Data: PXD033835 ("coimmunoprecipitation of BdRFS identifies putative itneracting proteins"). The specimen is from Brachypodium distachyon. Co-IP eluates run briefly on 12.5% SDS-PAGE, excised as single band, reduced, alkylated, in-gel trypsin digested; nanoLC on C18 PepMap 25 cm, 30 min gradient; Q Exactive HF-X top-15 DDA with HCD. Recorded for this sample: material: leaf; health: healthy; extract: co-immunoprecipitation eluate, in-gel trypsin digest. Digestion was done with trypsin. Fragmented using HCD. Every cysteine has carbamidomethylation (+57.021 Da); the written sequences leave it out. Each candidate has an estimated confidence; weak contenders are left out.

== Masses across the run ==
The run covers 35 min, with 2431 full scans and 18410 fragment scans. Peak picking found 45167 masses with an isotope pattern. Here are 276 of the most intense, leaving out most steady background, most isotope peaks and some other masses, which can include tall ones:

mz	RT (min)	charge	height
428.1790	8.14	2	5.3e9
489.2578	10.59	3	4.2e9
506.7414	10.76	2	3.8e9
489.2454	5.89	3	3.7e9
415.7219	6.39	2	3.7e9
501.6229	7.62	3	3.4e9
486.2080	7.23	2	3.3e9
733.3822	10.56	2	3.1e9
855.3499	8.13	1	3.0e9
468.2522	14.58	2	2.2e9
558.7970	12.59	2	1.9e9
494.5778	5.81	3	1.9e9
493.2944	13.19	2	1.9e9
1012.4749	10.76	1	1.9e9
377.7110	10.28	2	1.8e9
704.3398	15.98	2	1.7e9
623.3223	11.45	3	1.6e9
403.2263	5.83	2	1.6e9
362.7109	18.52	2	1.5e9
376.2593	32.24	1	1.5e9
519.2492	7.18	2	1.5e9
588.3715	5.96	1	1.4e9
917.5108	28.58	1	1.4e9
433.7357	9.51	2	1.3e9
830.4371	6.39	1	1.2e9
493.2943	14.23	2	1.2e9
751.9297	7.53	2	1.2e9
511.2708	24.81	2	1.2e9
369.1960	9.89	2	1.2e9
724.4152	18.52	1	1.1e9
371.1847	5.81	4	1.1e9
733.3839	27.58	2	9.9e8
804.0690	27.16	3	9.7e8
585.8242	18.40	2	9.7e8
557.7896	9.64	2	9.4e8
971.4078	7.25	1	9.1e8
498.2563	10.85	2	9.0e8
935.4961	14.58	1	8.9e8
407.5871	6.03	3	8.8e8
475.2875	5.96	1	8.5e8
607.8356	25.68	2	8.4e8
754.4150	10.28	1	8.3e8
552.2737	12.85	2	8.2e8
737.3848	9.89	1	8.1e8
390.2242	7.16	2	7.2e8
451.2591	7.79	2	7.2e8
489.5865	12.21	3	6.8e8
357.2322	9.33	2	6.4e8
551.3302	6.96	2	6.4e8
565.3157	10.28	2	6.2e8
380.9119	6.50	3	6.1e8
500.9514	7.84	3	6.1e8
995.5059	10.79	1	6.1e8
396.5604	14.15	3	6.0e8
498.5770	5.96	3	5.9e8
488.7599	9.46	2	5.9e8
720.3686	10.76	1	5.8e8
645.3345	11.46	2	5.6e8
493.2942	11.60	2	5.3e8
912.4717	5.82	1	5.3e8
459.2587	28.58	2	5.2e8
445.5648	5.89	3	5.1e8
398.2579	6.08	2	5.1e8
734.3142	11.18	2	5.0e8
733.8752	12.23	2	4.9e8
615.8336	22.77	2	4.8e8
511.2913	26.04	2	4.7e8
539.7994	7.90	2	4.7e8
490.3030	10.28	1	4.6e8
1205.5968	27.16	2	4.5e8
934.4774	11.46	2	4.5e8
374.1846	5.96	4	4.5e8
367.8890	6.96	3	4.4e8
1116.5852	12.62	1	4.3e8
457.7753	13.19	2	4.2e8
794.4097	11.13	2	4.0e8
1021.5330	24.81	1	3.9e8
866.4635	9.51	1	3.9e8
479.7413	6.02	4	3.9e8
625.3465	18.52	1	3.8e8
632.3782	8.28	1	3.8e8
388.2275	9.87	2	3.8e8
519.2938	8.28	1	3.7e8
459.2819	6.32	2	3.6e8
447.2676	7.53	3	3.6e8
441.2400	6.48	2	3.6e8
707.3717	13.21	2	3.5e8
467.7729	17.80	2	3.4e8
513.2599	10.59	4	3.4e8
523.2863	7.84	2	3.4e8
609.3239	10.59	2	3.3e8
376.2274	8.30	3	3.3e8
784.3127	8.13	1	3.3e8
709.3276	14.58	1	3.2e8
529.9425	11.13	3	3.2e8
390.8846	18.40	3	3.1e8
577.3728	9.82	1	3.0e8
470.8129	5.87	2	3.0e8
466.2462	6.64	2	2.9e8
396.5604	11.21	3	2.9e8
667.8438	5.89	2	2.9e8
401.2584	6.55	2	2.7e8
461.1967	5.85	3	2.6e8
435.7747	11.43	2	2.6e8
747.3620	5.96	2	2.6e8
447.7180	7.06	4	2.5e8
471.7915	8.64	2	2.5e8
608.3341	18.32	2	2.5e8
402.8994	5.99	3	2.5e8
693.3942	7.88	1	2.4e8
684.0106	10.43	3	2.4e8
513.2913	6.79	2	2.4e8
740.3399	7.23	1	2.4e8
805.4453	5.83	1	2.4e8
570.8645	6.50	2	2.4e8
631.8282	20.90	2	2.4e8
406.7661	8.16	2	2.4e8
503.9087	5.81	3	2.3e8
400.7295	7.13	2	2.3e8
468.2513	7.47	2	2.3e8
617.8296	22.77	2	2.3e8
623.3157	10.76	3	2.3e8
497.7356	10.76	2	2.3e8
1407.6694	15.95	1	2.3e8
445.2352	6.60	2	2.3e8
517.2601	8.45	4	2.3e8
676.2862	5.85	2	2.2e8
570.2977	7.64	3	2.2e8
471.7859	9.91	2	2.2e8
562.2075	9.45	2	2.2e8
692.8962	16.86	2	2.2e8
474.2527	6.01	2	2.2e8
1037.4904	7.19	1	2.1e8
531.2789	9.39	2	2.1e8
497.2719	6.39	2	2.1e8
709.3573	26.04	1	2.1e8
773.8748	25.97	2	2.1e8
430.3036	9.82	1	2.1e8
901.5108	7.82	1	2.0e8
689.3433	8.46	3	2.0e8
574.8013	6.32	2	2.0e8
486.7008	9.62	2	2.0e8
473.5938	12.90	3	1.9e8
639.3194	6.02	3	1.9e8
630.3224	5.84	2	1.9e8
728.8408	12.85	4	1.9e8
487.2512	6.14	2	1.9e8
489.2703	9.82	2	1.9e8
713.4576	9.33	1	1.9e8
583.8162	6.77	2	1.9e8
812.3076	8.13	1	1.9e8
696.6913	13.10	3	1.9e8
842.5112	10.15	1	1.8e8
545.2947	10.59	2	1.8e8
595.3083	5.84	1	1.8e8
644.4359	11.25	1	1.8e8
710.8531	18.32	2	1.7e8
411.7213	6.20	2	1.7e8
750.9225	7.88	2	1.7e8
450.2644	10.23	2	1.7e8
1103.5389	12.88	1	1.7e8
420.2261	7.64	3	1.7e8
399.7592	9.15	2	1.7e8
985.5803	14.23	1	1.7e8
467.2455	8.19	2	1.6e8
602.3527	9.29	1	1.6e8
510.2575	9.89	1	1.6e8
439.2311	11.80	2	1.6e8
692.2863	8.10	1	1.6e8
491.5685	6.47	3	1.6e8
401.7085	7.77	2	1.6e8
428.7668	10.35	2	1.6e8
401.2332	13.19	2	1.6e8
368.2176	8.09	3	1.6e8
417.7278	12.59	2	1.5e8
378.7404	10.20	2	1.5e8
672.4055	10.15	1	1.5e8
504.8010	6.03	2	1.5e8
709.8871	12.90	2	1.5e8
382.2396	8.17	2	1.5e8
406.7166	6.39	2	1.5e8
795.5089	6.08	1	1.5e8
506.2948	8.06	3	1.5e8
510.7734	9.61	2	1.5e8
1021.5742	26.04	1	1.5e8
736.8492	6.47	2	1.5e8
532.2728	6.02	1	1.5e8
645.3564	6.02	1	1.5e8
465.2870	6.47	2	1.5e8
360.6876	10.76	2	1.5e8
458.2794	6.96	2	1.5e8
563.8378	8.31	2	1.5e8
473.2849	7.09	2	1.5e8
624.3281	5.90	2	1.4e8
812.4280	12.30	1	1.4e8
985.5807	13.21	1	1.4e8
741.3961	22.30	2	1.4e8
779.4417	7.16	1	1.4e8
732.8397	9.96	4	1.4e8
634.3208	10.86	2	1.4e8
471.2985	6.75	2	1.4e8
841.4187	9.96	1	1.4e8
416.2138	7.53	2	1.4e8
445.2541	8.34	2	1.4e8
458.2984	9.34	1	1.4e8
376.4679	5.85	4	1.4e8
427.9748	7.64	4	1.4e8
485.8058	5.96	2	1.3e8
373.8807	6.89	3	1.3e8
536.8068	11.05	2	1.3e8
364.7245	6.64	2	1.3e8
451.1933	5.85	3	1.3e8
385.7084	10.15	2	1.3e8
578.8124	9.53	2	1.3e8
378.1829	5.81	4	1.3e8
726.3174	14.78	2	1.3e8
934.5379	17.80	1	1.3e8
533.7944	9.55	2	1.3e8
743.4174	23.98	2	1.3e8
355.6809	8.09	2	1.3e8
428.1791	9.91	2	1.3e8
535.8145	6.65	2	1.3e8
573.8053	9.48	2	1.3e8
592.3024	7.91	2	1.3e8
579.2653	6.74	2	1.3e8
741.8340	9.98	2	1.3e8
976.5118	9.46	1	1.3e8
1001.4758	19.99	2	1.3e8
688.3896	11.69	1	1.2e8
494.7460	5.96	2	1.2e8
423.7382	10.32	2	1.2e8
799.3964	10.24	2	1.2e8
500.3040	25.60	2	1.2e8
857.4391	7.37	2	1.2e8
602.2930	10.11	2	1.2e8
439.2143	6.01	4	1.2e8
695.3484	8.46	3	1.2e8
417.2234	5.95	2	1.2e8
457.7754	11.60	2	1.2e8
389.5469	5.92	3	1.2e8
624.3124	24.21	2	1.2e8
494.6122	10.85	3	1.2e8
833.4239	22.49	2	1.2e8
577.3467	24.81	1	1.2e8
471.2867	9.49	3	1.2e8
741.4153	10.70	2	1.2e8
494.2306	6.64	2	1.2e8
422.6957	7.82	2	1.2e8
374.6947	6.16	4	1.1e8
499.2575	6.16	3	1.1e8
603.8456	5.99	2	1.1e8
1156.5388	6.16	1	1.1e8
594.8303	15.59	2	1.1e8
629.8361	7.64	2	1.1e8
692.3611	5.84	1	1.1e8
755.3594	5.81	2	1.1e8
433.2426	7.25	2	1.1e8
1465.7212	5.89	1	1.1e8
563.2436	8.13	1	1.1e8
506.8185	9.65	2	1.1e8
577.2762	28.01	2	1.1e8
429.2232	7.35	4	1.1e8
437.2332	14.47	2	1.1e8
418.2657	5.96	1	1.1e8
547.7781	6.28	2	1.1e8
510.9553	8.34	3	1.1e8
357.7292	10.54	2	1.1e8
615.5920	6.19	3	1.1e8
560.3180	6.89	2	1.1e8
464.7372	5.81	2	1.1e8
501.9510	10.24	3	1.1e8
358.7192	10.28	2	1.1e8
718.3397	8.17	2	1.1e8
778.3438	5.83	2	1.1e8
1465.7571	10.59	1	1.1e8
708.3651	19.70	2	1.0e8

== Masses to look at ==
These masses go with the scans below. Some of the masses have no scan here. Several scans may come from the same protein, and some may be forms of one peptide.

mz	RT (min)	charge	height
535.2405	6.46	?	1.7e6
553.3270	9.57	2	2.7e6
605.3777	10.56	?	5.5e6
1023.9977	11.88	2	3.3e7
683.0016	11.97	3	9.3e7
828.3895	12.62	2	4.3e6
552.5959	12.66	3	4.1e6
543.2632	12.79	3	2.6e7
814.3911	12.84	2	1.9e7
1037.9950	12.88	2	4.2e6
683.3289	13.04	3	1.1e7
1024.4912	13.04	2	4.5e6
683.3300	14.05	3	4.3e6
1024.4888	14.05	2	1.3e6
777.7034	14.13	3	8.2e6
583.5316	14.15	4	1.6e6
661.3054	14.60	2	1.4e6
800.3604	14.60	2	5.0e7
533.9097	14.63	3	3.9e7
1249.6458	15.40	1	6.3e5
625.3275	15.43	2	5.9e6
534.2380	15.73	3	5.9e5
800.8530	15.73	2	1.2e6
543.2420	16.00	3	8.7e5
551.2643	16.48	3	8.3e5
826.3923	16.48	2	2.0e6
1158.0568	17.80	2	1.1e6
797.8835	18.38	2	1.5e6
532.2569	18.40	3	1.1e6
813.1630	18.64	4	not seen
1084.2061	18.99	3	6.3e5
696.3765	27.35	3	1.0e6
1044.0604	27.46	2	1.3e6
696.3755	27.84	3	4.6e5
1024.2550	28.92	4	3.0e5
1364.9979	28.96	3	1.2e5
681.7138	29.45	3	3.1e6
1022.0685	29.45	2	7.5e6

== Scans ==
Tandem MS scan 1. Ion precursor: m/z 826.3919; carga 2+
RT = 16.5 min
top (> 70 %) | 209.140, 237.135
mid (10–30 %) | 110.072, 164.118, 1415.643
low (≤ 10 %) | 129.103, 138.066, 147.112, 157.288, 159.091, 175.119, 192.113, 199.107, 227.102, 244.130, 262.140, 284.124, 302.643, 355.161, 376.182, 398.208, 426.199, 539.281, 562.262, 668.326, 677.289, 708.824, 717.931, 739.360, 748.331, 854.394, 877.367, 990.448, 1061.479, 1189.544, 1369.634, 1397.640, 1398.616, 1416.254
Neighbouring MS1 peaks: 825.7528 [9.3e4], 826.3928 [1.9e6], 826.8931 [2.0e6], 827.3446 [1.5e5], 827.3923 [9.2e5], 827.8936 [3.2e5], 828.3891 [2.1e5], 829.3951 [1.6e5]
Best candidate: HVPEGAALEADWNS[Formyl]K, highly likely
From: transketolase (LOC100837200, I1H1V5)
Fragment matches: 110.072 (immonium H); 129.103 (y1-H2O); 147.112 (y1); 159.091 (immonium W); 199.107 (PE-CO internal); 209.140 (a2); 227.102 (PE internal); 237.135 (b2); 244.130 (y2-H2O); 262.140 (y2); 284.124 (PEG internal); 355.161 (PEGA internal); 376.182 (y3); 426.199 (PEGAA internal); 539.281 (PEGAAL internal); 562.262 (y4); 677.289 (y5); 748.331 (y6); 877.367 (y7); 990.448 (y8); 1061.479 (y9); 1189.544 (y11); 1397.640 (y13-H2O); 1398.616 (y13-NH3); 1415.643 (y13)

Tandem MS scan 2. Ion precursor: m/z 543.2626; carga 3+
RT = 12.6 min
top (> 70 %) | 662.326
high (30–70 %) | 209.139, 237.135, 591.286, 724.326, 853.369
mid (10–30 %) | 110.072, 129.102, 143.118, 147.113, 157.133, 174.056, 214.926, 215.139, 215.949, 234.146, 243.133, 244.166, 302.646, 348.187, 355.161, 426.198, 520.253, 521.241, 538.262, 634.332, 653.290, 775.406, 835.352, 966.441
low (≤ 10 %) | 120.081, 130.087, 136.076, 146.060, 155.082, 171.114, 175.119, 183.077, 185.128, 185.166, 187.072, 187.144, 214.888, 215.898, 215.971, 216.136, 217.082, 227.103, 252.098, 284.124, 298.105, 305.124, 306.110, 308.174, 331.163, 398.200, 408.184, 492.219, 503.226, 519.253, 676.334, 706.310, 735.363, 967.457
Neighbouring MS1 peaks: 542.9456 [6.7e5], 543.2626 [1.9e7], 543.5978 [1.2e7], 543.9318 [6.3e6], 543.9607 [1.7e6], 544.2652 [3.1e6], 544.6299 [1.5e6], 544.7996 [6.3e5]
Relative to scan 1, this peptide measures about 24.00 Da lighter. Recurring here: scan 1's b2 and y1. Moved by the same mass: scan 1's y4 to 538.262, y5 to 653.290, y6 to 724.326, y7 to 853.369, y8 to 966.441.
Best candidate: HVPEGAALEADW[Trp->Kynurenin]NSK, highly likely
From: transketolase (LOC100837200, I1H1V5)
Fragment matches: 110.072 (immonium H); 129.102 (y1-H2O); 130.087 (y1-NH3); 147.113 (y1); 157.133 (AL-CO internal); 185.128 (AL internal); 187.072 (EG internal); 209.139 (a2); 215.139 (LE-CO internal); 216.136 (y2-H2O); 227.103 (PE internal); 234.146 (y2); 237.135 (b2); 243.133 (LE internal); 284.124 (PEG internal); 305.124 (W[Trp->Kynurenin]N internal); 306.110 (DW[Trp->Kynurenin] internal); 331.163 (y3-NH3); 348.187 (y3); 355.161 (PEGA internal); 426.198 (PEGAA internal); 519.253 (y9++); 520.253 (b5); 521.241 (y4-NH3); 538.262 (y4); 591.286 (b6); 634.332 (a7); 653.290 (y5); 662.326 (b7); 706.310 (y6-H2O); 724.326 (y6); 775.406 (b8); 835.352 (y7-H2O); 853.369 (y7); 966.441 (y8)

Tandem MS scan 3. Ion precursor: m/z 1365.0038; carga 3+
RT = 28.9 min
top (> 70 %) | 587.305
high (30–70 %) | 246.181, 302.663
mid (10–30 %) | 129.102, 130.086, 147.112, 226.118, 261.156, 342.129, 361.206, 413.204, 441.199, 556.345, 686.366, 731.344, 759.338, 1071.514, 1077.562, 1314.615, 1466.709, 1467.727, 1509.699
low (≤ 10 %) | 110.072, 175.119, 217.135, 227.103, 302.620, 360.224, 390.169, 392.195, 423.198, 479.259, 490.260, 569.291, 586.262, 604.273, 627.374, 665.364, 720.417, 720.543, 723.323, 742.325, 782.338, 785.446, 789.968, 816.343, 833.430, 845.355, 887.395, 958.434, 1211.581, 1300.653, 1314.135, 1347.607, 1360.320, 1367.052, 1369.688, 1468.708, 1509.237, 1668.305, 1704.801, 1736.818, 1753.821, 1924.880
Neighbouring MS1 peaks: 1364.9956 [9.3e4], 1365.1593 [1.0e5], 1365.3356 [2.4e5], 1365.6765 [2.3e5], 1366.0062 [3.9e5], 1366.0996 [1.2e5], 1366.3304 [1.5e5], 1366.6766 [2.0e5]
Best candidate: ANSYSVHGAALGTNEVEATRQNLGWPYEPFFVPEDVK, highly likely
From: transketolase (LOC100837200, I1H1V5)
Fragment matches: 110.072 (immonium H); 129.102 (y1-H2O); 130.086 (y1-NH3); 147.112 (y1); 227.103 (EP internal); 246.181 (y2); 342.129 (PED internal); 361.206 (y3); 392.195 (PFF internal); 441.199 (VPED internal); 569.291 (y5-H2O); 587.305 (y5); 604.273 (b6-H2O); 686.366 (y6); 731.344 (a7); 742.325 (b7-NH3); 759.338 (b7); 833.430 (y7); 887.395 (b9); 958.434 (b10); 1071.514 (b11); 1077.562 (y9); 1211.581 (b13-H2O); 1314.135 (b25++); 1369.688 (y11); 1466.709 (y12); 1753.821 (b32++)

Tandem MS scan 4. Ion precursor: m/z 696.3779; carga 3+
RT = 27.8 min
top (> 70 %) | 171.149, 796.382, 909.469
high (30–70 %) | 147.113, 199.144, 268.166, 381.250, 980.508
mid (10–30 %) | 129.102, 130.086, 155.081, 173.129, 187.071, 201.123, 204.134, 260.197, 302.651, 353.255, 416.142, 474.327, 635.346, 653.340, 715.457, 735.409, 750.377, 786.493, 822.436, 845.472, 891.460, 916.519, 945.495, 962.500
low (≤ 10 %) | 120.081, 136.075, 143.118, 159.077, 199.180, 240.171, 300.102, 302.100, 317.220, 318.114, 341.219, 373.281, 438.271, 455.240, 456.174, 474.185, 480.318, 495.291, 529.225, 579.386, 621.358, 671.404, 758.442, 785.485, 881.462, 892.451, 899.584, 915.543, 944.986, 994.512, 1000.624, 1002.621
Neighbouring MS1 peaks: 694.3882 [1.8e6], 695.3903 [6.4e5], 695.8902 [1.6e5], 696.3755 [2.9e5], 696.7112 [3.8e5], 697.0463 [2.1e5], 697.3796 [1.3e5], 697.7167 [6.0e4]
Best candidate: VVPGLLGGS[Formyl]ADLASSNM[Oxidation]TLLK, more likely than not
From: transketolase (LOC100837200, I1H1V5), if the peptide is right
Fragment matches: 129.102 (y1-H2O); 130.086 (y1-NH3); 147.113 (y1); 155.081 (PG internal); 159.077 (AS internal); 171.149 (a2); 187.071 (S[Formyl]A internal); 199.144 (b2); 260.197 (y2); 268.166 (PGL internal); 302.100 (S[Formyl]AD internal); 341.219 (GLLG internal); 373.281 (y3); 381.250 (PGLL internal); 438.271 (PGLLG internal); 455.240 (y8++); 474.327 (y4); 495.291 (PGLLGG internal); 579.386 (b6); 621.358 (y5); 671.404 (y6-CH4SO); 735.409 (y6); 758.442 (y7-CH4SO); 822.436 (y7); 845.472 (y8-CH4SO); 891.460 (y8-H2O); 892.451 (y8-NH3); 909.469 (y8); 944.986 (y19++); 945.495 (y19++ 13C); 962.500 (y9-H2O); 980.508 (y9); 994.512 (b11)

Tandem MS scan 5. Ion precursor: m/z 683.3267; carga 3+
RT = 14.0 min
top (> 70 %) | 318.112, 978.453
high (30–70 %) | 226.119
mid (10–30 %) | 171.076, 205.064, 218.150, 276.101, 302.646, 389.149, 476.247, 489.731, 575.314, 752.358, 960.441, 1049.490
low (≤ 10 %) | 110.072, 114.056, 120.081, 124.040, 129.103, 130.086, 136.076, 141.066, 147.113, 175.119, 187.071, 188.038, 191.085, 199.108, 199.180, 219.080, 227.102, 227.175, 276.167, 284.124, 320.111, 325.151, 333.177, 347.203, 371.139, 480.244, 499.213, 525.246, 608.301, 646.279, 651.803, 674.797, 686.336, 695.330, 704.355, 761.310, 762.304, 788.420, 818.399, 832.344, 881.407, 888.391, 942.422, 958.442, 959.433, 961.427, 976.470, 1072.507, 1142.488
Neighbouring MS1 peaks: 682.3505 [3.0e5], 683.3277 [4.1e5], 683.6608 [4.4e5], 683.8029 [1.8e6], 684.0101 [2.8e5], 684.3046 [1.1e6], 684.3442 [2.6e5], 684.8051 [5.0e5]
Best candidate: AN[Deamidated]SYSVHGAALGTNEVEATR, almost certain
From: transketolase (LOC100837200, I1H1V5)
Fragment matches: 110.072 (immonium H); 136.076 (immonium Y); 175.119 (y1); 187.071 (b2); 276.167 (y2); 347.203 (y3); 476.247 (y4); 575.314 (y5); 704.355 (y6); 818.399 (y7); 888.391 (b9); 959.433 (b10); 976.470 (y9); 1072.507 (b11)

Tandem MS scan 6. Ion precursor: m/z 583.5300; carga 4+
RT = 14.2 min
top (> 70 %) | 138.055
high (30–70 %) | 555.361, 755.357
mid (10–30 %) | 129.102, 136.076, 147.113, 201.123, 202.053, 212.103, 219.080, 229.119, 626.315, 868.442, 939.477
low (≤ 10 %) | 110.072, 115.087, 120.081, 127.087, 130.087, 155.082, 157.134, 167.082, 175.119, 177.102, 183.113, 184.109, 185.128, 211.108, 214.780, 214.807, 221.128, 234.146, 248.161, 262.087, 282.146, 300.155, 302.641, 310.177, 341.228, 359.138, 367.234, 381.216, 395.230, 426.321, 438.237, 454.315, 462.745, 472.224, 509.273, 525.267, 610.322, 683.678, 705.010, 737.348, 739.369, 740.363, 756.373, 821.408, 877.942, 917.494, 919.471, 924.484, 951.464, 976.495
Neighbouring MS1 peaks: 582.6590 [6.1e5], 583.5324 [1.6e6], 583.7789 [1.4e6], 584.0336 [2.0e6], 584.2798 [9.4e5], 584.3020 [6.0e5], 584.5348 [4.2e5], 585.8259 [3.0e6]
Best candidate: AM[Oxidation]PNM[Oxidation]LMFRPADGKETAGAYK, highly likely
From: transketolase (LOC100837200, I1H1V5)
Fragment matches: 120.081 (immonium F); 129.102 (y1-H2O); 130.087 (y1-NH3); 136.076 (immonium Y); 147.113 (y1); 155.082 (b2-CH4SO); 211.108 (y4-NH3++); 219.080 (b2); 310.177 (y2); 381.216 (y3); 438.237 (y4); 462.745 (y9++); 509.273 (y5); 610.322 (y6); 705.010 (y19+++); 739.369 (y7); 821.408 (y15++); 877.942 (y16++); 919.471 (y17-CH4SO++); 924.484 (y9); 951.464 (y17++)

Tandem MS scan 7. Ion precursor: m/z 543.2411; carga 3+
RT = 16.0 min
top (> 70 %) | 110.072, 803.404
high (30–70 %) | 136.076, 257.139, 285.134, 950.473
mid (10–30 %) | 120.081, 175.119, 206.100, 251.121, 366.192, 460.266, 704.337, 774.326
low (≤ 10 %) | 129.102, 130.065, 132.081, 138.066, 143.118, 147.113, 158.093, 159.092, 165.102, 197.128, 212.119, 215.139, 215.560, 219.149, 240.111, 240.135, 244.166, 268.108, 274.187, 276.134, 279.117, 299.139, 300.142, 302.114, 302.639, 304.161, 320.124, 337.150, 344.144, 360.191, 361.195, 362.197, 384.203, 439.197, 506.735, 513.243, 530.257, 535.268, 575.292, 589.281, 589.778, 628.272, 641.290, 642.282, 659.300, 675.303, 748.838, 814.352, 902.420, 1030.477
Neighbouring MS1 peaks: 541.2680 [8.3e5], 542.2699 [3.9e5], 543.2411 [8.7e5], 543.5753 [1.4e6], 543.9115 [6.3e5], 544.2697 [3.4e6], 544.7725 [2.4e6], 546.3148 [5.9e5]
Best candidate: MFGDFQKDT[Formyl]PEER, highly likely
From: transketolase (LOC100837200, I1H1V5)
Fragment matches: 120.081 (immonium F); 158.093 (y1-NH3); 175.119 (y1); 251.121 (a2); 279.117 (b2); 304.161 (y2); 320.124 (FGD internal); 506.735 (y8-H2O++); 530.257 (y4); 589.281 (y9++); 589.778 (y9++ 13C); 641.290 (y5-H2O); 659.300 (y5); 675.303 (y11++); 748.838 (y12++); 774.326 (y6); 814.352 (prec++); 902.420 (y7); 1030.477 (y8)

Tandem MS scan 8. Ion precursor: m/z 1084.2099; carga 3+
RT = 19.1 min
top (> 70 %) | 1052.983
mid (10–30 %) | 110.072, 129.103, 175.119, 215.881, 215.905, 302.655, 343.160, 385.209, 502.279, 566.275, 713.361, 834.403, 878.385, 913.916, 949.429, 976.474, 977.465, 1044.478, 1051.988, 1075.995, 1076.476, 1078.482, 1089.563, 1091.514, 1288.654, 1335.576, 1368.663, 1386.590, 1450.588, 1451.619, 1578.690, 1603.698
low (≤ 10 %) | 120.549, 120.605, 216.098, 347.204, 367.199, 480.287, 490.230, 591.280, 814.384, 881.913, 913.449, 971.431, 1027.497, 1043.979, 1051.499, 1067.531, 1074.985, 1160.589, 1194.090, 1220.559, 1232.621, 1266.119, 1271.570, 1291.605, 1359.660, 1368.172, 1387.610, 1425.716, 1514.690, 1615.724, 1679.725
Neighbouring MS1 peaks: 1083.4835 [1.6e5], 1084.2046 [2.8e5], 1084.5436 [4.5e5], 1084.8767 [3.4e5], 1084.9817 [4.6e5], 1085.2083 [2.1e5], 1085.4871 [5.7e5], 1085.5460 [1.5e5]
Best candidate: VTTTIGFGSPNKAN[Deamidated]SYSVHGAALGTNEVEATR, about even; alternatively VTTTIGFGSPN[Deamidated]KANSYSVHGAALGTNEVEATR, about even
From: transketolase (LOC100837200, I1H1V5)
Fragment matches (best match): 110.072 (immonium H); 175.119 (y1); 343.160 (NEV internal); 347.204 (y3); 385.209 (b4-H2O); 713.361 (y14++); 913.449 (b18++); 976.474 (y9); 1089.563 (y10); 1160.589 (y11); 1194.090 (y23++); 1266.119 (y25++); 1288.654 (y13); 1359.660 (y27-NH3++); 1368.172 (y27++); 1368.663 (y27++ 13C); 1425.716 (y14)

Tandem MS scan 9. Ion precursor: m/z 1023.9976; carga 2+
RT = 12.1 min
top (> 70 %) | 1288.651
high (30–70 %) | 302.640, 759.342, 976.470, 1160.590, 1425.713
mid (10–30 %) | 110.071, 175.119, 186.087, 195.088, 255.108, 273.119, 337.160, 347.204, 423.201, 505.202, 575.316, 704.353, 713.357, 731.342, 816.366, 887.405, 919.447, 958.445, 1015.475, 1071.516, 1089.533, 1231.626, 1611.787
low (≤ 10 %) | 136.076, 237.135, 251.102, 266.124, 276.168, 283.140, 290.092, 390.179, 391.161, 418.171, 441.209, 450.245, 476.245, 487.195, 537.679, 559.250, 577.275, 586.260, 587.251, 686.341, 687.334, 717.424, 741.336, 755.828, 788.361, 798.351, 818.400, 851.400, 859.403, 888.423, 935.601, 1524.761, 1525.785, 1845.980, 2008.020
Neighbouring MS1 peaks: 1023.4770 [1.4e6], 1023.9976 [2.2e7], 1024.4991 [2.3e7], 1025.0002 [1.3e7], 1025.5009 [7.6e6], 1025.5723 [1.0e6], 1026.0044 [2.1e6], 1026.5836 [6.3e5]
Against scan 5, this peptide measures about 0.98 Da lighter. The peaks in common include that scan's y1, y2, y3, y4, y5, y6, y7 and y9. Moved by the same mass: that scan's b2 to 186.087, b9 to 887.405, b10 to 958.445, b11 to 1071.516.
Best candidate: ANSYSVHGAALGTNEVEATR, almost certain
From: transketolase (LOC100837200, I1H1V5)
Fragment matches: 110.071 (immonium H); 136.076 (immonium Y); 175.119 (y1); 186.087 (b2); 195.088 (HG internal); 237.135 (VH internal); 251.102 (SY internal); 255.108 (b3-H2O); 266.124 (HGA internal); 273.119 (b3); 276.168 (y2); 337.160 (HGAA internal); 347.204 (y3); 418.171 (b4-H2O); 476.245 (y4); 505.202 (b5-H2O); 575.316 (y5); 686.341 (y6-H2O); 687.334 (y6-NH3); 704.353 (y6); 713.357 (y14++); 731.342 (a7); 741.336 (b7-H2O); 759.342 (b7); 798.351 (b8-H2O); 816.366 (b8); 818.400 (y7); 859.403 (a9); 887.405 (b9); 919.447 (y8); 958.445 (b10); 976.470 (y9); 1015.475 (prec-NH3++); 1071.516 (b11); 1160.590 (y11); 1231.626 (y12); 1288.651 (y13); 1425.713 (y14); 1524.761 (y15); 1611.787 (y16)

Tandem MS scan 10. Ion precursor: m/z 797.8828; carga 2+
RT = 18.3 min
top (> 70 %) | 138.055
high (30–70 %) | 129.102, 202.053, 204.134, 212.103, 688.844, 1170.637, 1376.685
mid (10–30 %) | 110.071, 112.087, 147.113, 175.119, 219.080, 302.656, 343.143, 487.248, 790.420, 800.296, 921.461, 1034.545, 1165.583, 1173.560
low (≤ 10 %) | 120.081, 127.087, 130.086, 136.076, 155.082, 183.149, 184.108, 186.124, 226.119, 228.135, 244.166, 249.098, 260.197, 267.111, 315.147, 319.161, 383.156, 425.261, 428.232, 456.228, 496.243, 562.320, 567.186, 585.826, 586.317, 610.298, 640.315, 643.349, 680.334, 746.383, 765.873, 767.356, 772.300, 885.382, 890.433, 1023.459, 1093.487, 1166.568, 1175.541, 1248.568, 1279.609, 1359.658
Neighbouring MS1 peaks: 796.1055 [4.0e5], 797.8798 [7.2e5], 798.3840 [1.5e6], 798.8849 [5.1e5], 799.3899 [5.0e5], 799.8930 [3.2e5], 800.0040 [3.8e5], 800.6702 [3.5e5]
Best candidate: AM[Oxidation]PNMLMFRPADGK, almost certain
From: transketolase (LOC100837200, I1H1V5)
Fragment matches: 112.087 (immonium R-NH3); 120.081 (immonium F); 129.102 (y1-H2O); 130.086 (y1-NH3); 147.113 (y1); 155.082 (b2-CH4SO); 186.124 (y2-H2O); 204.134 (y2); 219.080 (b2); 319.161 (y3); 343.143 (PNM internal); 456.228 (PNML internal); 487.248 (y5); 610.298 (b6-CH4SO); 640.315 (y11++); 643.349 (y6); 680.334 (y12-NH3++); 688.844 (y12++); 790.420 (y7); 921.461 (y8); 1034.545 (y9); 1165.583 (y10); 1359.658 (y12-NH3); 1376.685 (y12)

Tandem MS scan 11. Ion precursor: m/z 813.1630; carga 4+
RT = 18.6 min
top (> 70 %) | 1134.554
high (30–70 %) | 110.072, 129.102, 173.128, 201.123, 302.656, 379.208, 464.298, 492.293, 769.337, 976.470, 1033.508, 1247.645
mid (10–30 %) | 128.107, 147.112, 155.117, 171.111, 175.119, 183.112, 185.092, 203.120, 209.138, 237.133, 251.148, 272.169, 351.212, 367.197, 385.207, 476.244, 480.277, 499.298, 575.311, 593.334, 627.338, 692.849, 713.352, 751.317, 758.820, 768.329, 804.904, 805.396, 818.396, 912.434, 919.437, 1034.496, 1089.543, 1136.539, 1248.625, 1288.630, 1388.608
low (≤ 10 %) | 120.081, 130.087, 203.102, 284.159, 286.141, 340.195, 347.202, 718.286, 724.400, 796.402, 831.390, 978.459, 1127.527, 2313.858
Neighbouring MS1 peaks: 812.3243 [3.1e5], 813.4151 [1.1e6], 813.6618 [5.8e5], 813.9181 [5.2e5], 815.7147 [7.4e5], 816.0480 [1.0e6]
Against scan 9, this peptide measures about 1202.64 Da heavier. Shared peaks include scan 9's y3, y4, y5, y7, y8, y9, y13 and y14++.
Best candidate: VTTTIGFGSPNKANSYSVHGAALGTNEVEATR, highly likely
From: transketolase (LOC100837200, I1H1V5)
Fragment matches: 110.072 (immonium H); 120.081 (immonium F); 173.128 (a2); 175.119 (y1); 183.112 (b2-H2O); 201.123 (b2); 284.159 (b3-H2O); 340.195 (PNK internal); 347.202 (y3); 385.207 (b4-H2O); 476.244 (y4); 575.311 (y5); 713.352 (y14++); 818.396 (y7); 919.437 (y8); 976.470 (y9); 1089.543 (y10); 1136.539 (y22-NH3++); 1288.630 (y13)

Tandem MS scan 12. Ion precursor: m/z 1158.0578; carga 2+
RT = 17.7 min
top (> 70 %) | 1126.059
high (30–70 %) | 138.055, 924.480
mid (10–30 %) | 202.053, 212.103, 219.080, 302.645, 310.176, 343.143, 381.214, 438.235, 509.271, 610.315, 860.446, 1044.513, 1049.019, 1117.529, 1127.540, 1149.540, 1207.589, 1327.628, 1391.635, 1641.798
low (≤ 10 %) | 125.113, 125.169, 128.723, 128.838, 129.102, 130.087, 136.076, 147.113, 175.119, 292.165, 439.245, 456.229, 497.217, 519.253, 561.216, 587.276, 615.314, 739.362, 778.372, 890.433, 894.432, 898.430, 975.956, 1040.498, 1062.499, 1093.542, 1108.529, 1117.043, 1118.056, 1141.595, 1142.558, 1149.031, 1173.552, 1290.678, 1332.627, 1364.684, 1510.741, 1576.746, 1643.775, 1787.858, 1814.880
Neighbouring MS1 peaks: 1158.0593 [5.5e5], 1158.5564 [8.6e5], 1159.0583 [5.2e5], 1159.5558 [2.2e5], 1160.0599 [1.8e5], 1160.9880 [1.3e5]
Relative to scan 6, the neutral mass is about 15.99 Da lighter. Shared peaks include that scan's y1, y2, y3, y4, y5, y6, y7 and y9.
Best candidate: AM[Oxidation]PNMLMFRPADGKETAGAYK, almost certain
From: transketolase (LOC100837200, I1H1V5)
Fragment matches: 129.102 (y1-H2O); 130.087 (y1-NH3); 136.076 (immonium Y); 147.113 (y1); 212.103 (PN internal); 219.080 (b2); 292.165 (y2-H2O); 310.176 (y2); 343.143 (PNM internal); 381.214 (y3); 438.235 (y4); 456.229 (PNML internal); 497.217 (b5-CH4SO); 509.271 (y5); 561.216 (b5); 610.315 (y6); 739.362 (y7); 924.480 (y9); 1040.498 (y19-NH3++); 1044.513 (b9-CH4SO); 1049.019 (y19++); 1126.059 (prec-CH4SO++); 1149.540 (prec-NH3++); 1207.589 (y12); 1327.628 (b12-CH4SO); 1391.635 (b12); 1576.746 (b14); 1641.798 (y15)

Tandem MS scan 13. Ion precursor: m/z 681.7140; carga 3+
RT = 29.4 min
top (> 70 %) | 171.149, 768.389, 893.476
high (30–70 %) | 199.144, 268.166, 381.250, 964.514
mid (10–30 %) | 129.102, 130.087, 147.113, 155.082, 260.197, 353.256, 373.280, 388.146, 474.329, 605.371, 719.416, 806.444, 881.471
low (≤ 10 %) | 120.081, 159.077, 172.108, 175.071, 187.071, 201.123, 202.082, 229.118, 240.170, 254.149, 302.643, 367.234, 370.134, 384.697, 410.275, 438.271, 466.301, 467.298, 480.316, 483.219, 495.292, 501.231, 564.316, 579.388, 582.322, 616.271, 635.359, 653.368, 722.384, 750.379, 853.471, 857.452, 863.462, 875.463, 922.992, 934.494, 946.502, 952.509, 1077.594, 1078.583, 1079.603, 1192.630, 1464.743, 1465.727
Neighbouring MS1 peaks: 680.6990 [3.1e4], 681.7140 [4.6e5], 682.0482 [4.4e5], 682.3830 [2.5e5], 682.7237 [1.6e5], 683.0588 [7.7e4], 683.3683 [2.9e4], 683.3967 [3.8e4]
Best candidate: VVPGLLGGSADLASSNMTLLK, almost certain
From: transketolase (LOC100837200, I1H1V5)
Fragment matches: 129.102 (y1-H2O); 130.087 (y1-NH3); 147.113 (y1); 155.082 (PG internal); 159.077 (SA internal); 171.149 (a2); 175.071 (SS internal); 187.071 (AD internal); 199.144 (b2); 201.123 (DL-CO internal); 202.082 (SN internal); 229.118 (DL internal); 254.149 (VPG internal); 260.197 (y2); 268.166 (PGL internal); 367.234 (VPGL internal); 373.280 (y3); 381.250 (PGLL internal); 438.271 (PGLLG internal); 466.301 (b5); 474.329 (y4); 495.292 (PGLLGG internal); 579.388 (b6); 605.371 (y5); 719.416 (y6); 806.444 (y7); 875.463 (y8-H2O); 893.476 (y8); 922.992 (y19++); 946.502 (y9-H2O); 964.514 (y9); 1077.594 (y10); 1079.603 (b12); 1192.630 (y11); 1464.743 (y15)

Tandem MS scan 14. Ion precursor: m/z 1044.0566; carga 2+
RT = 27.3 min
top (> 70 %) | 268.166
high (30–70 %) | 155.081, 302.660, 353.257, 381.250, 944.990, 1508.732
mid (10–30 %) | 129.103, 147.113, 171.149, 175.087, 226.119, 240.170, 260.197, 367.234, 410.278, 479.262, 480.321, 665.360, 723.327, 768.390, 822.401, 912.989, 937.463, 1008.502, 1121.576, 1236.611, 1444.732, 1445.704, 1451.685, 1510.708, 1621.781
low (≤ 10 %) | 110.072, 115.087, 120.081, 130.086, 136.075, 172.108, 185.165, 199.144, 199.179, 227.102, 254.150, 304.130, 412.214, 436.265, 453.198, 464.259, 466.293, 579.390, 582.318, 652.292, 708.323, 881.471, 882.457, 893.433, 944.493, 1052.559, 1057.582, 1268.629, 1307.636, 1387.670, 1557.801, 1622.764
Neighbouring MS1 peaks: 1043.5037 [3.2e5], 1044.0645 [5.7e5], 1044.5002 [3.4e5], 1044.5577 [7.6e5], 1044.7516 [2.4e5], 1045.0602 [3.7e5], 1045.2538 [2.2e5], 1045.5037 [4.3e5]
Best candidate: VVPGLLGGSADLAS[Formyl]SNM[Oxidation]TLLK, less likely; alternatively VVPGLLGGSADLASS[Formyl]NM[Oxidation]TLLK, less likely; alternatively VVPGLLGGSADLASSNM[Oxidation]T[Formyl]LLK, less likely
From: transketolase (LOC100837200, I1H1V5)
Fragment matches (best match): 129.103 (y1-H2O); 130.086 (y1-NH3); 147.113 (y1); 171.149 (a2); 199.144 (b2); 254.150 (VPG internal); 260.197 (y2); 268.166 (PGL internal); 367.234 (VPGL internal); 381.250 (PGLL internal); 466.293 (b5); 579.390 (b6); 912.989 (y19-CH4SO++); 937.463 (y8); 944.990 (y19++); 1008.502 (y9); 1057.582 (y10-CH4SO); 1121.576 (y10); 1236.611 (y11); 1307.636 (y12); 1444.732 (y15-CH4SO); 1451.685 (y14); 1508.732 (y15); 1557.801 (y16-CH4SO); 1621.781 (y16)

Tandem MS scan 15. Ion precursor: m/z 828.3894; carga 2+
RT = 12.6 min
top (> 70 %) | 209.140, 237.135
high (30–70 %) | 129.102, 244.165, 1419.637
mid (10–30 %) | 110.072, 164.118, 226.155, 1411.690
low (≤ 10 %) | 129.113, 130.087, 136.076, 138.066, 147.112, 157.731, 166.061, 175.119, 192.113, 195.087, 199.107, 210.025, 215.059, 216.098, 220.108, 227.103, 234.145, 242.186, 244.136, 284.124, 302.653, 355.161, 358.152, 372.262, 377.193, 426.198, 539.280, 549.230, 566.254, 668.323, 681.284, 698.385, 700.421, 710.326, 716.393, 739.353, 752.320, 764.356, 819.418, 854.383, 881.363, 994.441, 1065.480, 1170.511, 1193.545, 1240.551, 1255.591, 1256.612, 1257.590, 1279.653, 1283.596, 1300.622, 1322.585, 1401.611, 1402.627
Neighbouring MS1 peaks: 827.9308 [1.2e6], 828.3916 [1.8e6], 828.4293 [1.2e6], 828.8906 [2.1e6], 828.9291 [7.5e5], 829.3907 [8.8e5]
Against scan 1, the neutral mass is about 4.00 Da heavier. Shared peaks include that scan's b2 and y1. Moved by the same mass: that scan's y4 to 566.254, y5 to 681.284, y6 to 752.320, y7 to 881.363, y8 to 994.441.
Best candidate: HVPEGAALEADW[Dioxidation]NSK, highly likely
From: transketolase (LOC100837200, I1H1V5)
Fragment matches: 110.072 (immonium H); 129.102 (y1-H2O); 130.087 (y1-NH3); 147.112 (y1); 199.107 (PE-CO internal); 209.140 (a2); 227.103 (PE internal); 234.145 (y2); 237.135 (b2); 284.124 (PEG internal); 355.161 (PEGA internal); 426.198 (PEGAA internal); 539.280 (PEGAAL internal); 549.230 (y4-NH3); 566.254 (y4); 681.284 (y5); 710.326 (y13++); 752.320 (y6); 881.363 (y7); 994.441 (y8); 1065.480 (y9); 1193.545 (y11); 1322.585 (y12); 1419.637 (y13)

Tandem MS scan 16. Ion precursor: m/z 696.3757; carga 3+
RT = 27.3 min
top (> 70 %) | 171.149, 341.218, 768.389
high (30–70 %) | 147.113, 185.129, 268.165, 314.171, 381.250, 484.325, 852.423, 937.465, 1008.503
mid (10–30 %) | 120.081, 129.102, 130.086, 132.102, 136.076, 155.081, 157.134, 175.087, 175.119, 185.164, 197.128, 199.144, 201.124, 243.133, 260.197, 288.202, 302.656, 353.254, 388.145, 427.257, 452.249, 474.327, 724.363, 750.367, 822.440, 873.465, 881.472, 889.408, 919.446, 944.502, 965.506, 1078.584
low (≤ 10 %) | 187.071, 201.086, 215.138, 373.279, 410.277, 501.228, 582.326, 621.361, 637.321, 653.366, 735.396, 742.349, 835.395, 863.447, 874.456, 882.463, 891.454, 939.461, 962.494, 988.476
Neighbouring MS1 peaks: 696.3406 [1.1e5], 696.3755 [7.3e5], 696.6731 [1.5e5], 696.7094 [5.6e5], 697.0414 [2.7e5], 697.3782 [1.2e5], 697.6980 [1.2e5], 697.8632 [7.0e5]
Relative to scan 13, this peptide measures about 43.99 Da heavier. The peaks in common include scan 13's b2, y1, y2, y3 and y4. Moved by the same mass: scan 13's y8 to 937.465, y9 to 1008.503.
Best candidate: VVPGLLGGSADLAS[Formyl]SNM[Oxidation]TLLK, highly likely
From: transketolase (LOC100837200, I1H1V5)
Fragment matches: 129.102 (y1-H2O); 130.086 (y1-NH3); 147.113 (y1); 171.149 (a2); 199.144 (b2); 260.197 (y2); 268.165 (PGL internal); 341.218 (GLLG internal); 373.279 (y3); 381.250 (PGLL internal); 388.145 (AS[Formyl]SN internal); 474.327 (y4); 621.361 (y5); 735.396 (y6); 822.440 (y7); 873.465 (y8-CH4SO); 919.446 (y8-H2O); 937.465 (y8); 944.502 (y9-CH4SO); 1008.503 (y9)

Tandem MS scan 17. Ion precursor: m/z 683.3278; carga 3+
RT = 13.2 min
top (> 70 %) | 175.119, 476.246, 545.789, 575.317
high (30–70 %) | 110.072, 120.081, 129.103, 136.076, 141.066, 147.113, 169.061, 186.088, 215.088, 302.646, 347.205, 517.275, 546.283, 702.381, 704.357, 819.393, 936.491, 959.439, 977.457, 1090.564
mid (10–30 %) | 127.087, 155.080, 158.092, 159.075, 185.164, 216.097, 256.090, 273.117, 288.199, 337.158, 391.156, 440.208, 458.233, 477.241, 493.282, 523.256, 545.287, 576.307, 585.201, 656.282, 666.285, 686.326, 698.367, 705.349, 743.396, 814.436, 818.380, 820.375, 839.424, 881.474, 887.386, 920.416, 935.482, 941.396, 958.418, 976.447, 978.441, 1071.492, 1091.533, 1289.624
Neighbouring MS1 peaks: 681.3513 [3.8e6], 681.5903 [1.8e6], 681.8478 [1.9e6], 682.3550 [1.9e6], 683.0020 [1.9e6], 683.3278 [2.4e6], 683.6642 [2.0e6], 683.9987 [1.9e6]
The same precursor as scan 5. A modification may sit on another residue here, which would move the fragments between the two sites. Recurring here: scan 5's y1, y3, y4, y5 and y6.
Best candidate: ANSYSVHGAALGTN[Deamidated]EVEATR, almost certain
From: transketolase (LOC100837200, I1H1V5)
Fragment matches: 110.072 (immonium H); 136.076 (immonium Y); 141.066 (GT-H2O internal); 158.092 (a2); 159.075 (GT internal); 169.061 (b2-NH3); 175.119 (y1); 186.088 (b2); 256.090 (b3-NH3); 273.117 (b3); 347.205 (y3); 458.233 (y4-H2O); 476.246 (y4); 575.317 (y5); 704.357 (y6); 705.349 (y14-NH3++); 819.393 (y7); 887.386 (b9); 920.416 (y8); 941.396 (b10-NH3); 959.439 (y9-H2O); 977.457 (y9); 1289.624 (y13)

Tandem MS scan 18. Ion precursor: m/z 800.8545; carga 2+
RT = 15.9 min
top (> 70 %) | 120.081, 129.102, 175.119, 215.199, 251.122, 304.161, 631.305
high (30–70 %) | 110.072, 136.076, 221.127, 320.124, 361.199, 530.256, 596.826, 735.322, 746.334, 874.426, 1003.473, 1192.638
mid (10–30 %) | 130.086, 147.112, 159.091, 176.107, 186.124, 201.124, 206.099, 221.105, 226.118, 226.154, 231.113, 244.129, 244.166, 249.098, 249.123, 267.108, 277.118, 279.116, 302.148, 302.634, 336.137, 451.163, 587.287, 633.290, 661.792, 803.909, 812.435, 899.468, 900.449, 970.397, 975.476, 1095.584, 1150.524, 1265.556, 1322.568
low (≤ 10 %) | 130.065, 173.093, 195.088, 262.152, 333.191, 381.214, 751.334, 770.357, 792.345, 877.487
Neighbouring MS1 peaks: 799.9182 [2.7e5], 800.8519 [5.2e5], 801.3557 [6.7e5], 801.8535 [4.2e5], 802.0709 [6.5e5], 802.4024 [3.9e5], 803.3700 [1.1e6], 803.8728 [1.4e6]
Relative to scan 7, this peptide measures about 27.01 Da lighter. Shared peaks include scan 7's b2, y1, y2 and y4. Shifted by that mass, divided by the ion's charge: that scan's y8 to 1003.473, y11++ to 661.792, y12++ to 735.322.
Best candidate: MFGDFQ[Deamidated]KDTPEER, almost certain
From: transketolase (LOC100837200, I1H1V5)
Fragment matches: 120.081 (immonium F); 175.119 (y1); 244.129 (KD internal); 249.123 (FQ[Deamidated]-CO internal); 251.122 (a2); 277.118 (FQ[Deamidated] internal); 279.116 (b2); 304.161 (y2); 320.124 (FGD internal); 336.137 (b3); 451.163 (b4); 530.256 (y4); 631.305 (y5); 633.290 (y10++); 661.792 (y11++); 735.322 (y12++); 746.334 (y6); 792.345 (prec-NH3++); 874.426 (y7); 970.397 (b8); 1003.473 (y8); 1150.524 (y9); 1265.556 (y10); 1322.568 (y11)

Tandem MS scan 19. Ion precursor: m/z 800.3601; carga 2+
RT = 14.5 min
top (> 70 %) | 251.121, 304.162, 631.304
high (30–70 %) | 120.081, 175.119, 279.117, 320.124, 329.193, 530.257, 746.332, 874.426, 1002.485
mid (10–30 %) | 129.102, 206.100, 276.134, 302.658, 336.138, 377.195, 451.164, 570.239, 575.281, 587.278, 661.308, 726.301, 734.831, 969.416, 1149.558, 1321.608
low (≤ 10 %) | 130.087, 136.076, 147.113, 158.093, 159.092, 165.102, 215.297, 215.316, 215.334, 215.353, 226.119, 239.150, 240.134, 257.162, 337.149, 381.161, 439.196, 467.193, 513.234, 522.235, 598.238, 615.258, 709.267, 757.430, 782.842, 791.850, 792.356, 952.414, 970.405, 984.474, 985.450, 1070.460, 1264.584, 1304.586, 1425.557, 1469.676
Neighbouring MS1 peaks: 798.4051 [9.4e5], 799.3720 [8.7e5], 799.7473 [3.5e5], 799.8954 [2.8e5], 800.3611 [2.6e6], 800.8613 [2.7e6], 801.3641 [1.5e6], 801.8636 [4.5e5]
Against scan 18, the neutral mass is about 0.99 Da lighter. The peaks in common include scan 18's b3, b4, y1, y2, y4, y5, y6 and y7. Shifted by that mass: scan 18's b8 to 969.416, y8 to 1002.485, y9 to 1149.558, y10 to 1264.584, y11 to 1321.608.
Best candidate: MFGDFQKDTPEER, almost certain
From: transketolase (LOC100837200, I1H1V5)
Fragment matches: 120.081 (immonium F); 158.093 (y1-NH3); 175.119 (y1); 251.121 (a2); 257.162 (QK internal); 276.134 (FQ internal); 279.117 (b2); 304.162 (y2); 320.124 (FGD internal); 336.138 (b3); 451.164 (b4); 467.193 (FGDF internal); 513.234 (y4-NH3); 530.257 (y4); 570.239 (a5); 575.281 (y9++); 598.238 (b5); 631.304 (y5); 661.308 (y11++); 709.267 (b6-NH3); 734.831 (y12++); 746.332 (y6); 791.850 (prec-NH3++); 792.356 (prec-NH3++ 13C); 874.426 (y7); 969.416 (b8); 984.474 (y8-H2O); 985.450 (y8-NH3); 1002.485 (y8); 1070.460 (b9); 1149.558 (y9); 1264.584 (y10); 1304.586 (y11-NH3); 1321.608 (y11)

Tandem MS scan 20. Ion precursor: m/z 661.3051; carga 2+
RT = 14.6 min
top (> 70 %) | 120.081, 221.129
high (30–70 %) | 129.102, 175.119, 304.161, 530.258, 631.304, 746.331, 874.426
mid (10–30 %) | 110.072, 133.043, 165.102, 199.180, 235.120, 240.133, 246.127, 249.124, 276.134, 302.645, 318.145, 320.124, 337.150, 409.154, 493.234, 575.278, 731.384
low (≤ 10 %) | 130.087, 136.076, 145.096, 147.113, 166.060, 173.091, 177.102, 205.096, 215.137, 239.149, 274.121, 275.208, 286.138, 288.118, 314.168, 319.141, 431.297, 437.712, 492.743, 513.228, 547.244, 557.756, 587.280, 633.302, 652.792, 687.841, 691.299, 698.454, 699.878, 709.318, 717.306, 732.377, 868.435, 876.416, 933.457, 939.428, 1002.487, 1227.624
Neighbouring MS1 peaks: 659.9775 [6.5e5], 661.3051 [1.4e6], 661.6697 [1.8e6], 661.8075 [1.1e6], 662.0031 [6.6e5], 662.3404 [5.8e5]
Relative to scan 19, this peptide measures about 278.11 Da lighter. The two peak together, so the shorter may have broken off the longer in the ion source. Shared peaks include scan 19's y1, y2, y4, y5, y6, y7, y8 and y9++. Moved by the same mass: that scan's b5 to 320.124 (b3 here), b8 to 691.299 (b6 here).
Best candidate: GDFQKDTPEER, almost certain
From: transketolase (LOC100837200, I1H1V5)
Fragment matches: 120.081 (immonium F); 175.119 (y1); 276.134 (FQ internal); 304.161 (y2); 320.124 (b3); 337.150 (b6-H2O++); 437.712 (y7++); 492.743 (y8-H2O++); 493.234 (y8-NH3++); 513.228 (y4-NH3); 530.258 (y4); 575.278 (y9++); 631.304 (y5); 652.792 (prec-NH3++); 691.299 (b6); 746.331 (y6); 874.426 (y7); 1002.487 (y8)

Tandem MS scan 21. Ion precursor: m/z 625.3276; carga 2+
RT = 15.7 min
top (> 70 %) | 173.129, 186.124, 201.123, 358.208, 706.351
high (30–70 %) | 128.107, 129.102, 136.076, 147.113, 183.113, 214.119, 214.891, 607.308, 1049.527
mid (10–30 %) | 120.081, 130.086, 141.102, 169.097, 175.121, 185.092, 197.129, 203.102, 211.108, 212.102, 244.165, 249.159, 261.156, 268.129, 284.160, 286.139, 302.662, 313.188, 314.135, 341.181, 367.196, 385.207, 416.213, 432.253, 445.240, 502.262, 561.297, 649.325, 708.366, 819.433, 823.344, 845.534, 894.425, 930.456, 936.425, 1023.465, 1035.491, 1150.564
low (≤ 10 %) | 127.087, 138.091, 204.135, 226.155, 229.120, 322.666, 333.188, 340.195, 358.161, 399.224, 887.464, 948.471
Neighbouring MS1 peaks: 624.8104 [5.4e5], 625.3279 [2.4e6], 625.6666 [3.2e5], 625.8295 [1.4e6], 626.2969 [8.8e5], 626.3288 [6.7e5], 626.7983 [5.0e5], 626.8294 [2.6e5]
Best candidate: VTTT[Formyl]IGFGSPNK, highly likely
From: transketolase (LOC100837200, I1H1V5)
Fragment matches: 120.081 (immonium F); 129.102 (y1-H2O); 130.086 (y1-NH3); 147.113 (y1); 173.129 (a2); 183.113 (b2-H2O); 185.092 (SP internal); 201.123 (b2); 203.102 (TT internal); 212.102 (PN internal); 261.156 (y2); 284.160 (b3-H2O); 340.195 (y3-H2O); 341.181 (y3-NH3); 358.208 (y3); 445.240 (y4); 502.262 (y5); 649.325 (y6); 706.351 (y7); 819.433 (y8); 948.471 (y9); 1049.527 (y10); 1150.564 (y11)

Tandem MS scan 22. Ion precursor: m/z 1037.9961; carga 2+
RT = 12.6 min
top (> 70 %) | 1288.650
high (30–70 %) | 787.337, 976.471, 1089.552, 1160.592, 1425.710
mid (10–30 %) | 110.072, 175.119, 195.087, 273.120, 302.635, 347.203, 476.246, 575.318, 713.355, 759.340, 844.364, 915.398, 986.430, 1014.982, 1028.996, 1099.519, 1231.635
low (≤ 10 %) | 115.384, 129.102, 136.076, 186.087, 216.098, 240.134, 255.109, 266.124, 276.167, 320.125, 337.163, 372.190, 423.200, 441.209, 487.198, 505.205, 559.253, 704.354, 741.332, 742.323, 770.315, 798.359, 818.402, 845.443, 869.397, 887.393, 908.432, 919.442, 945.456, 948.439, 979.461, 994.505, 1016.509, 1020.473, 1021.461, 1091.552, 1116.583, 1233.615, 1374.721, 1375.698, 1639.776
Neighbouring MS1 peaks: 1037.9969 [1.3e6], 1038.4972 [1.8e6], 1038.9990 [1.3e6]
Against scan 9, the neutral mass is about 28.00 Da heavier. Shared peaks include scan 9's y7, y8, y9, y11, y12, y13, y14 and y14++. Moved by the same mass: that scan's b7 to 787.337, b8 to 844.364, b9 to 915.398, b10 to 986.430, b11 to 1099.519.
Best candidate: ANSYS[Formyl]VHGAALGTNEVEATR, more likely than not
From: transketolase (LOC100837200, I1H1V5), if the peptide is right
Fragment matches: 110.072 (immonium H); 136.076 (immonium Y); 175.119 (y1); 186.087 (b2); 195.087 (HG internal); 216.098 (TN internal); 255.109 (b3-H2O); 266.124 (HGA internal); 273.120 (b3); 276.167 (y2); 337.163 (HGAA internal); 347.203 (y3); 476.246 (y4); 575.318 (y5); 704.354 (y6); 713.355 (y14++); 742.323 (b15-NH3++); 759.340 (a7); 770.315 (b7-NH3); 787.337 (b7); 818.402 (y7); 844.364 (b8); 915.398 (b9); 919.442 (y8); 945.456 (y18++); 976.471 (y9); 986.430 (b10); 1028.996 (prec-H2O++); 1089.552 (y10); 1099.519 (b11); 1160.592 (y11); 1231.635 (y12); 1288.650 (y13); 1425.710 (y14)

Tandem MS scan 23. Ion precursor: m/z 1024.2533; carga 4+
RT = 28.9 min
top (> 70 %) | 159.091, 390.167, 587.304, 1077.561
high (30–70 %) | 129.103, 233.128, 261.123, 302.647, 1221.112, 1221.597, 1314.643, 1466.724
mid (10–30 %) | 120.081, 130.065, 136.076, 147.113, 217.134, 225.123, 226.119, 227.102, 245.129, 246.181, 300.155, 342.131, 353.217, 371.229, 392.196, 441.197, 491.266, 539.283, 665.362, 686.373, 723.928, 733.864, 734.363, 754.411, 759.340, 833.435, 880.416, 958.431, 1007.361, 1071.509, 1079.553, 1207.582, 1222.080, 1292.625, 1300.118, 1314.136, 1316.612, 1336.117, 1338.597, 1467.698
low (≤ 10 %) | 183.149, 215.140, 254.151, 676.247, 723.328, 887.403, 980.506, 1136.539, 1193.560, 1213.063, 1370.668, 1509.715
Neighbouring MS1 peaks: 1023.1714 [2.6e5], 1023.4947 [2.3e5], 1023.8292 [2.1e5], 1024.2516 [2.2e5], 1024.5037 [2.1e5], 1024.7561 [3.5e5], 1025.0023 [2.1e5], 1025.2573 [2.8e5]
Best candidate: ANSYSVHGAALGTNEVEATRQNLGWPYEPFFVPEDVK at M+1, more likely than not; alternatively ANSYSVHGAALGTN[Deamidated]EVEATRQNLGWPYEPFFVPEDVK, less likely; alternatively ANSYSVHGAALGTNEVEATRQN[Deamidated]LGWPYEPFFVPEDVK, less likely
From: transketolase (LOC100837200, I1H1V5)
Fragment matches (best match): 120.081 (immonium F); 129.103 (y1-H2O); 136.076 (immonium Y); 147.113 (y1); 159.091 (immonium W); 217.134 (PF-CO internal); 227.102 (EP internal); 233.128 (PY-CO internal); 245.129 (PF internal); 246.181 (y2); 261.123 (PY internal); 300.155 (VEA internal); 342.131 (PED internal); 390.167 (PYE internal); 392.196 (PFF internal); 441.197 (VPED internal); 491.266 (PFFV internal); 539.283 (y9++); 587.304 (y5); 686.373 (y6); 733.864 (y12++); 734.363 (y12++ 13C); 759.340 (b7); 833.435 (y7); 887.403 (b9); 958.431 (b10); 980.506 (y8); 1071.509 (b11); 1077.561 (y9); 1136.539 (b31+++); 1314.136 (b25++); 1314.643 (b25++ 13C); 1466.724 (y12)

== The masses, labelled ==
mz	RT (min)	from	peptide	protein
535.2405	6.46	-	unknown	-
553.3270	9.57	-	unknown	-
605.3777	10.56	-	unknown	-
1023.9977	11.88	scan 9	ANSYSVHGAALGTNEVEATR	transketolase (I1H1V5)
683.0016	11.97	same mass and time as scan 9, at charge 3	ANSYSVHGAALGTNEVEATR	transketolase (I1H1V5)
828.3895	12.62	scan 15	HVPEGAALEADW[Dioxidation]NSK	transketolase (I1H1V5)
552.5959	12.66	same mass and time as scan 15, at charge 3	HVPEGAALEADW[Dioxidation]NSK	transketolase (I1H1V5)
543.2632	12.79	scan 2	HVPEGAALEADW[Trp->Kynurenin]NSK	transketolase (I1H1V5)
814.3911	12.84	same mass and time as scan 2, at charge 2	HVPEGAALEADW[Trp->Kynurenin]NSK	transketolase (I1H1V5)
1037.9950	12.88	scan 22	ANSYS[Formyl]VHGAALGTNEVEATR (uncertain)	transketolase (I1H1V5), if the peptide is right
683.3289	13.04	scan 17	ANSYSVHGAALGTN[Deamidated]EVEATR	transketolase (I1H1V5)
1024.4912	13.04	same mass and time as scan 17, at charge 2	ANSYSVHGAALGTN[Deamidated]EVEATR	transketolase (I1H1V5)
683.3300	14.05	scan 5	AN[Deamidated]SYSVHGAALGTNEVEATR	transketolase (I1H1V5)
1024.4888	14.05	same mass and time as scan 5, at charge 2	AN[Deamidated]SYSVHGAALGTNEVEATR	transketolase (I1H1V5)
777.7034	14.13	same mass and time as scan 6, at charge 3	AM[Oxidation]PNM[Oxidation]LMFRPADGKETAGAYK	transketolase (I1H1V5)
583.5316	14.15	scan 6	AM[Oxidation]PNM[Oxidation]LMFRPADGKETAGAYK	transketolase (I1H1V5)
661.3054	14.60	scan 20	GDFQKDTPEER	transketolase (I1H1V5)
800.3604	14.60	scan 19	MFGDFQKDTPEER	transketolase (I1H1V5)
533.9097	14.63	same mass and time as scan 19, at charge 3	MFGDFQKDTPEER	transketolase (I1H1V5)
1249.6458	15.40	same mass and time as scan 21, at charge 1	VTTT[Formyl]IGFGSPNK	transketolase (I1H1V5)
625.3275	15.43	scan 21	VTTT[Formyl]IGFGSPNK	transketolase (I1H1V5)
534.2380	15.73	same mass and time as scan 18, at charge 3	MFGDFQ[Deamidated]KDTPEER	transketolase (I1H1V5)
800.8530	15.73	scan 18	MFGDFQ[Deamidated]KDTPEER	transketolase (I1H1V5)
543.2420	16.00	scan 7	MFGDFQKDT[Formyl]PEER	transketolase (I1H1V5)
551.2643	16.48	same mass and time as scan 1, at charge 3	HVPEGAALEADWNS[Formyl]K	transketolase (I1H1V5)
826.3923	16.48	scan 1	HVPEGAALEADWNS[Formyl]K	transketolase (I1H1V5)
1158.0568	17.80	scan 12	AM[Oxidation]PNMLMFRPADGKETAGAYK	transketolase (I1H1V5)
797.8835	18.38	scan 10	AM[Oxidation]PNMLMFRPADGK	transketolase (I1H1V5)
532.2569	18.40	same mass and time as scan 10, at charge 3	AM[Oxidation]PNMLMFRPADGK	transketolase (I1H1V5)
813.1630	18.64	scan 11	VTTTIGFGSPNKANSYSVHGAALGTNEVEATR	transketolase (I1H1V5)
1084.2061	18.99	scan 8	VTTTIGFGSPNKAN[Deamidated]SYSVHGAALGTNEVEATR (site uncertain)	transketolase (I1H1V5)
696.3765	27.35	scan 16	VVPGLLGGSADLAS[Formyl]SNM[Oxidation]TLLK	transketolase (I1H1V5)
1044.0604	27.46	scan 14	VVPGLLGGSADLAS[Formyl]SNM[Oxidation]TLLK (site uncertain)	transketolase (I1H1V5)
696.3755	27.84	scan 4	VVPGLLGGS[Formyl]ADLASSNM[Oxidation]TLLK (uncertain)	transketolase (I1H1V5), if the peptide is right
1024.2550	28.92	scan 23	ANSYSVHGAALGTNEVEATRQNLGWPYEPFFVPEDVK at M+1 (uncertain)	transketolase (I1H1V5)
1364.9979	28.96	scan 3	ANSYSVHGAALGTNEVEATRQNLGWPYEPFFVPEDVK	transketolase (I1H1V5)
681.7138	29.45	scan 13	VVPGLLGGSADLASSNMTLLK	transketolase (I1H1V5)
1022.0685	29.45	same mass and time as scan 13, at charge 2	VVPGLLGGSADLASSNMTLLK	transketolase (I1H1V5)

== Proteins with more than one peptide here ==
- Scans 1, 2, 3, 5, 6, 7, 8, 9, 10, 11, 12, 13, 14, 15, 16, 17, 18, 19, 20, 21 and 23: 10 peptides of transketolase (LOC100837200, I1H1V5). These scans cover residues 323-371, 377-391, 448-481 and 563-583 of its 741 residues. Scans 4 and 22 may belong here too.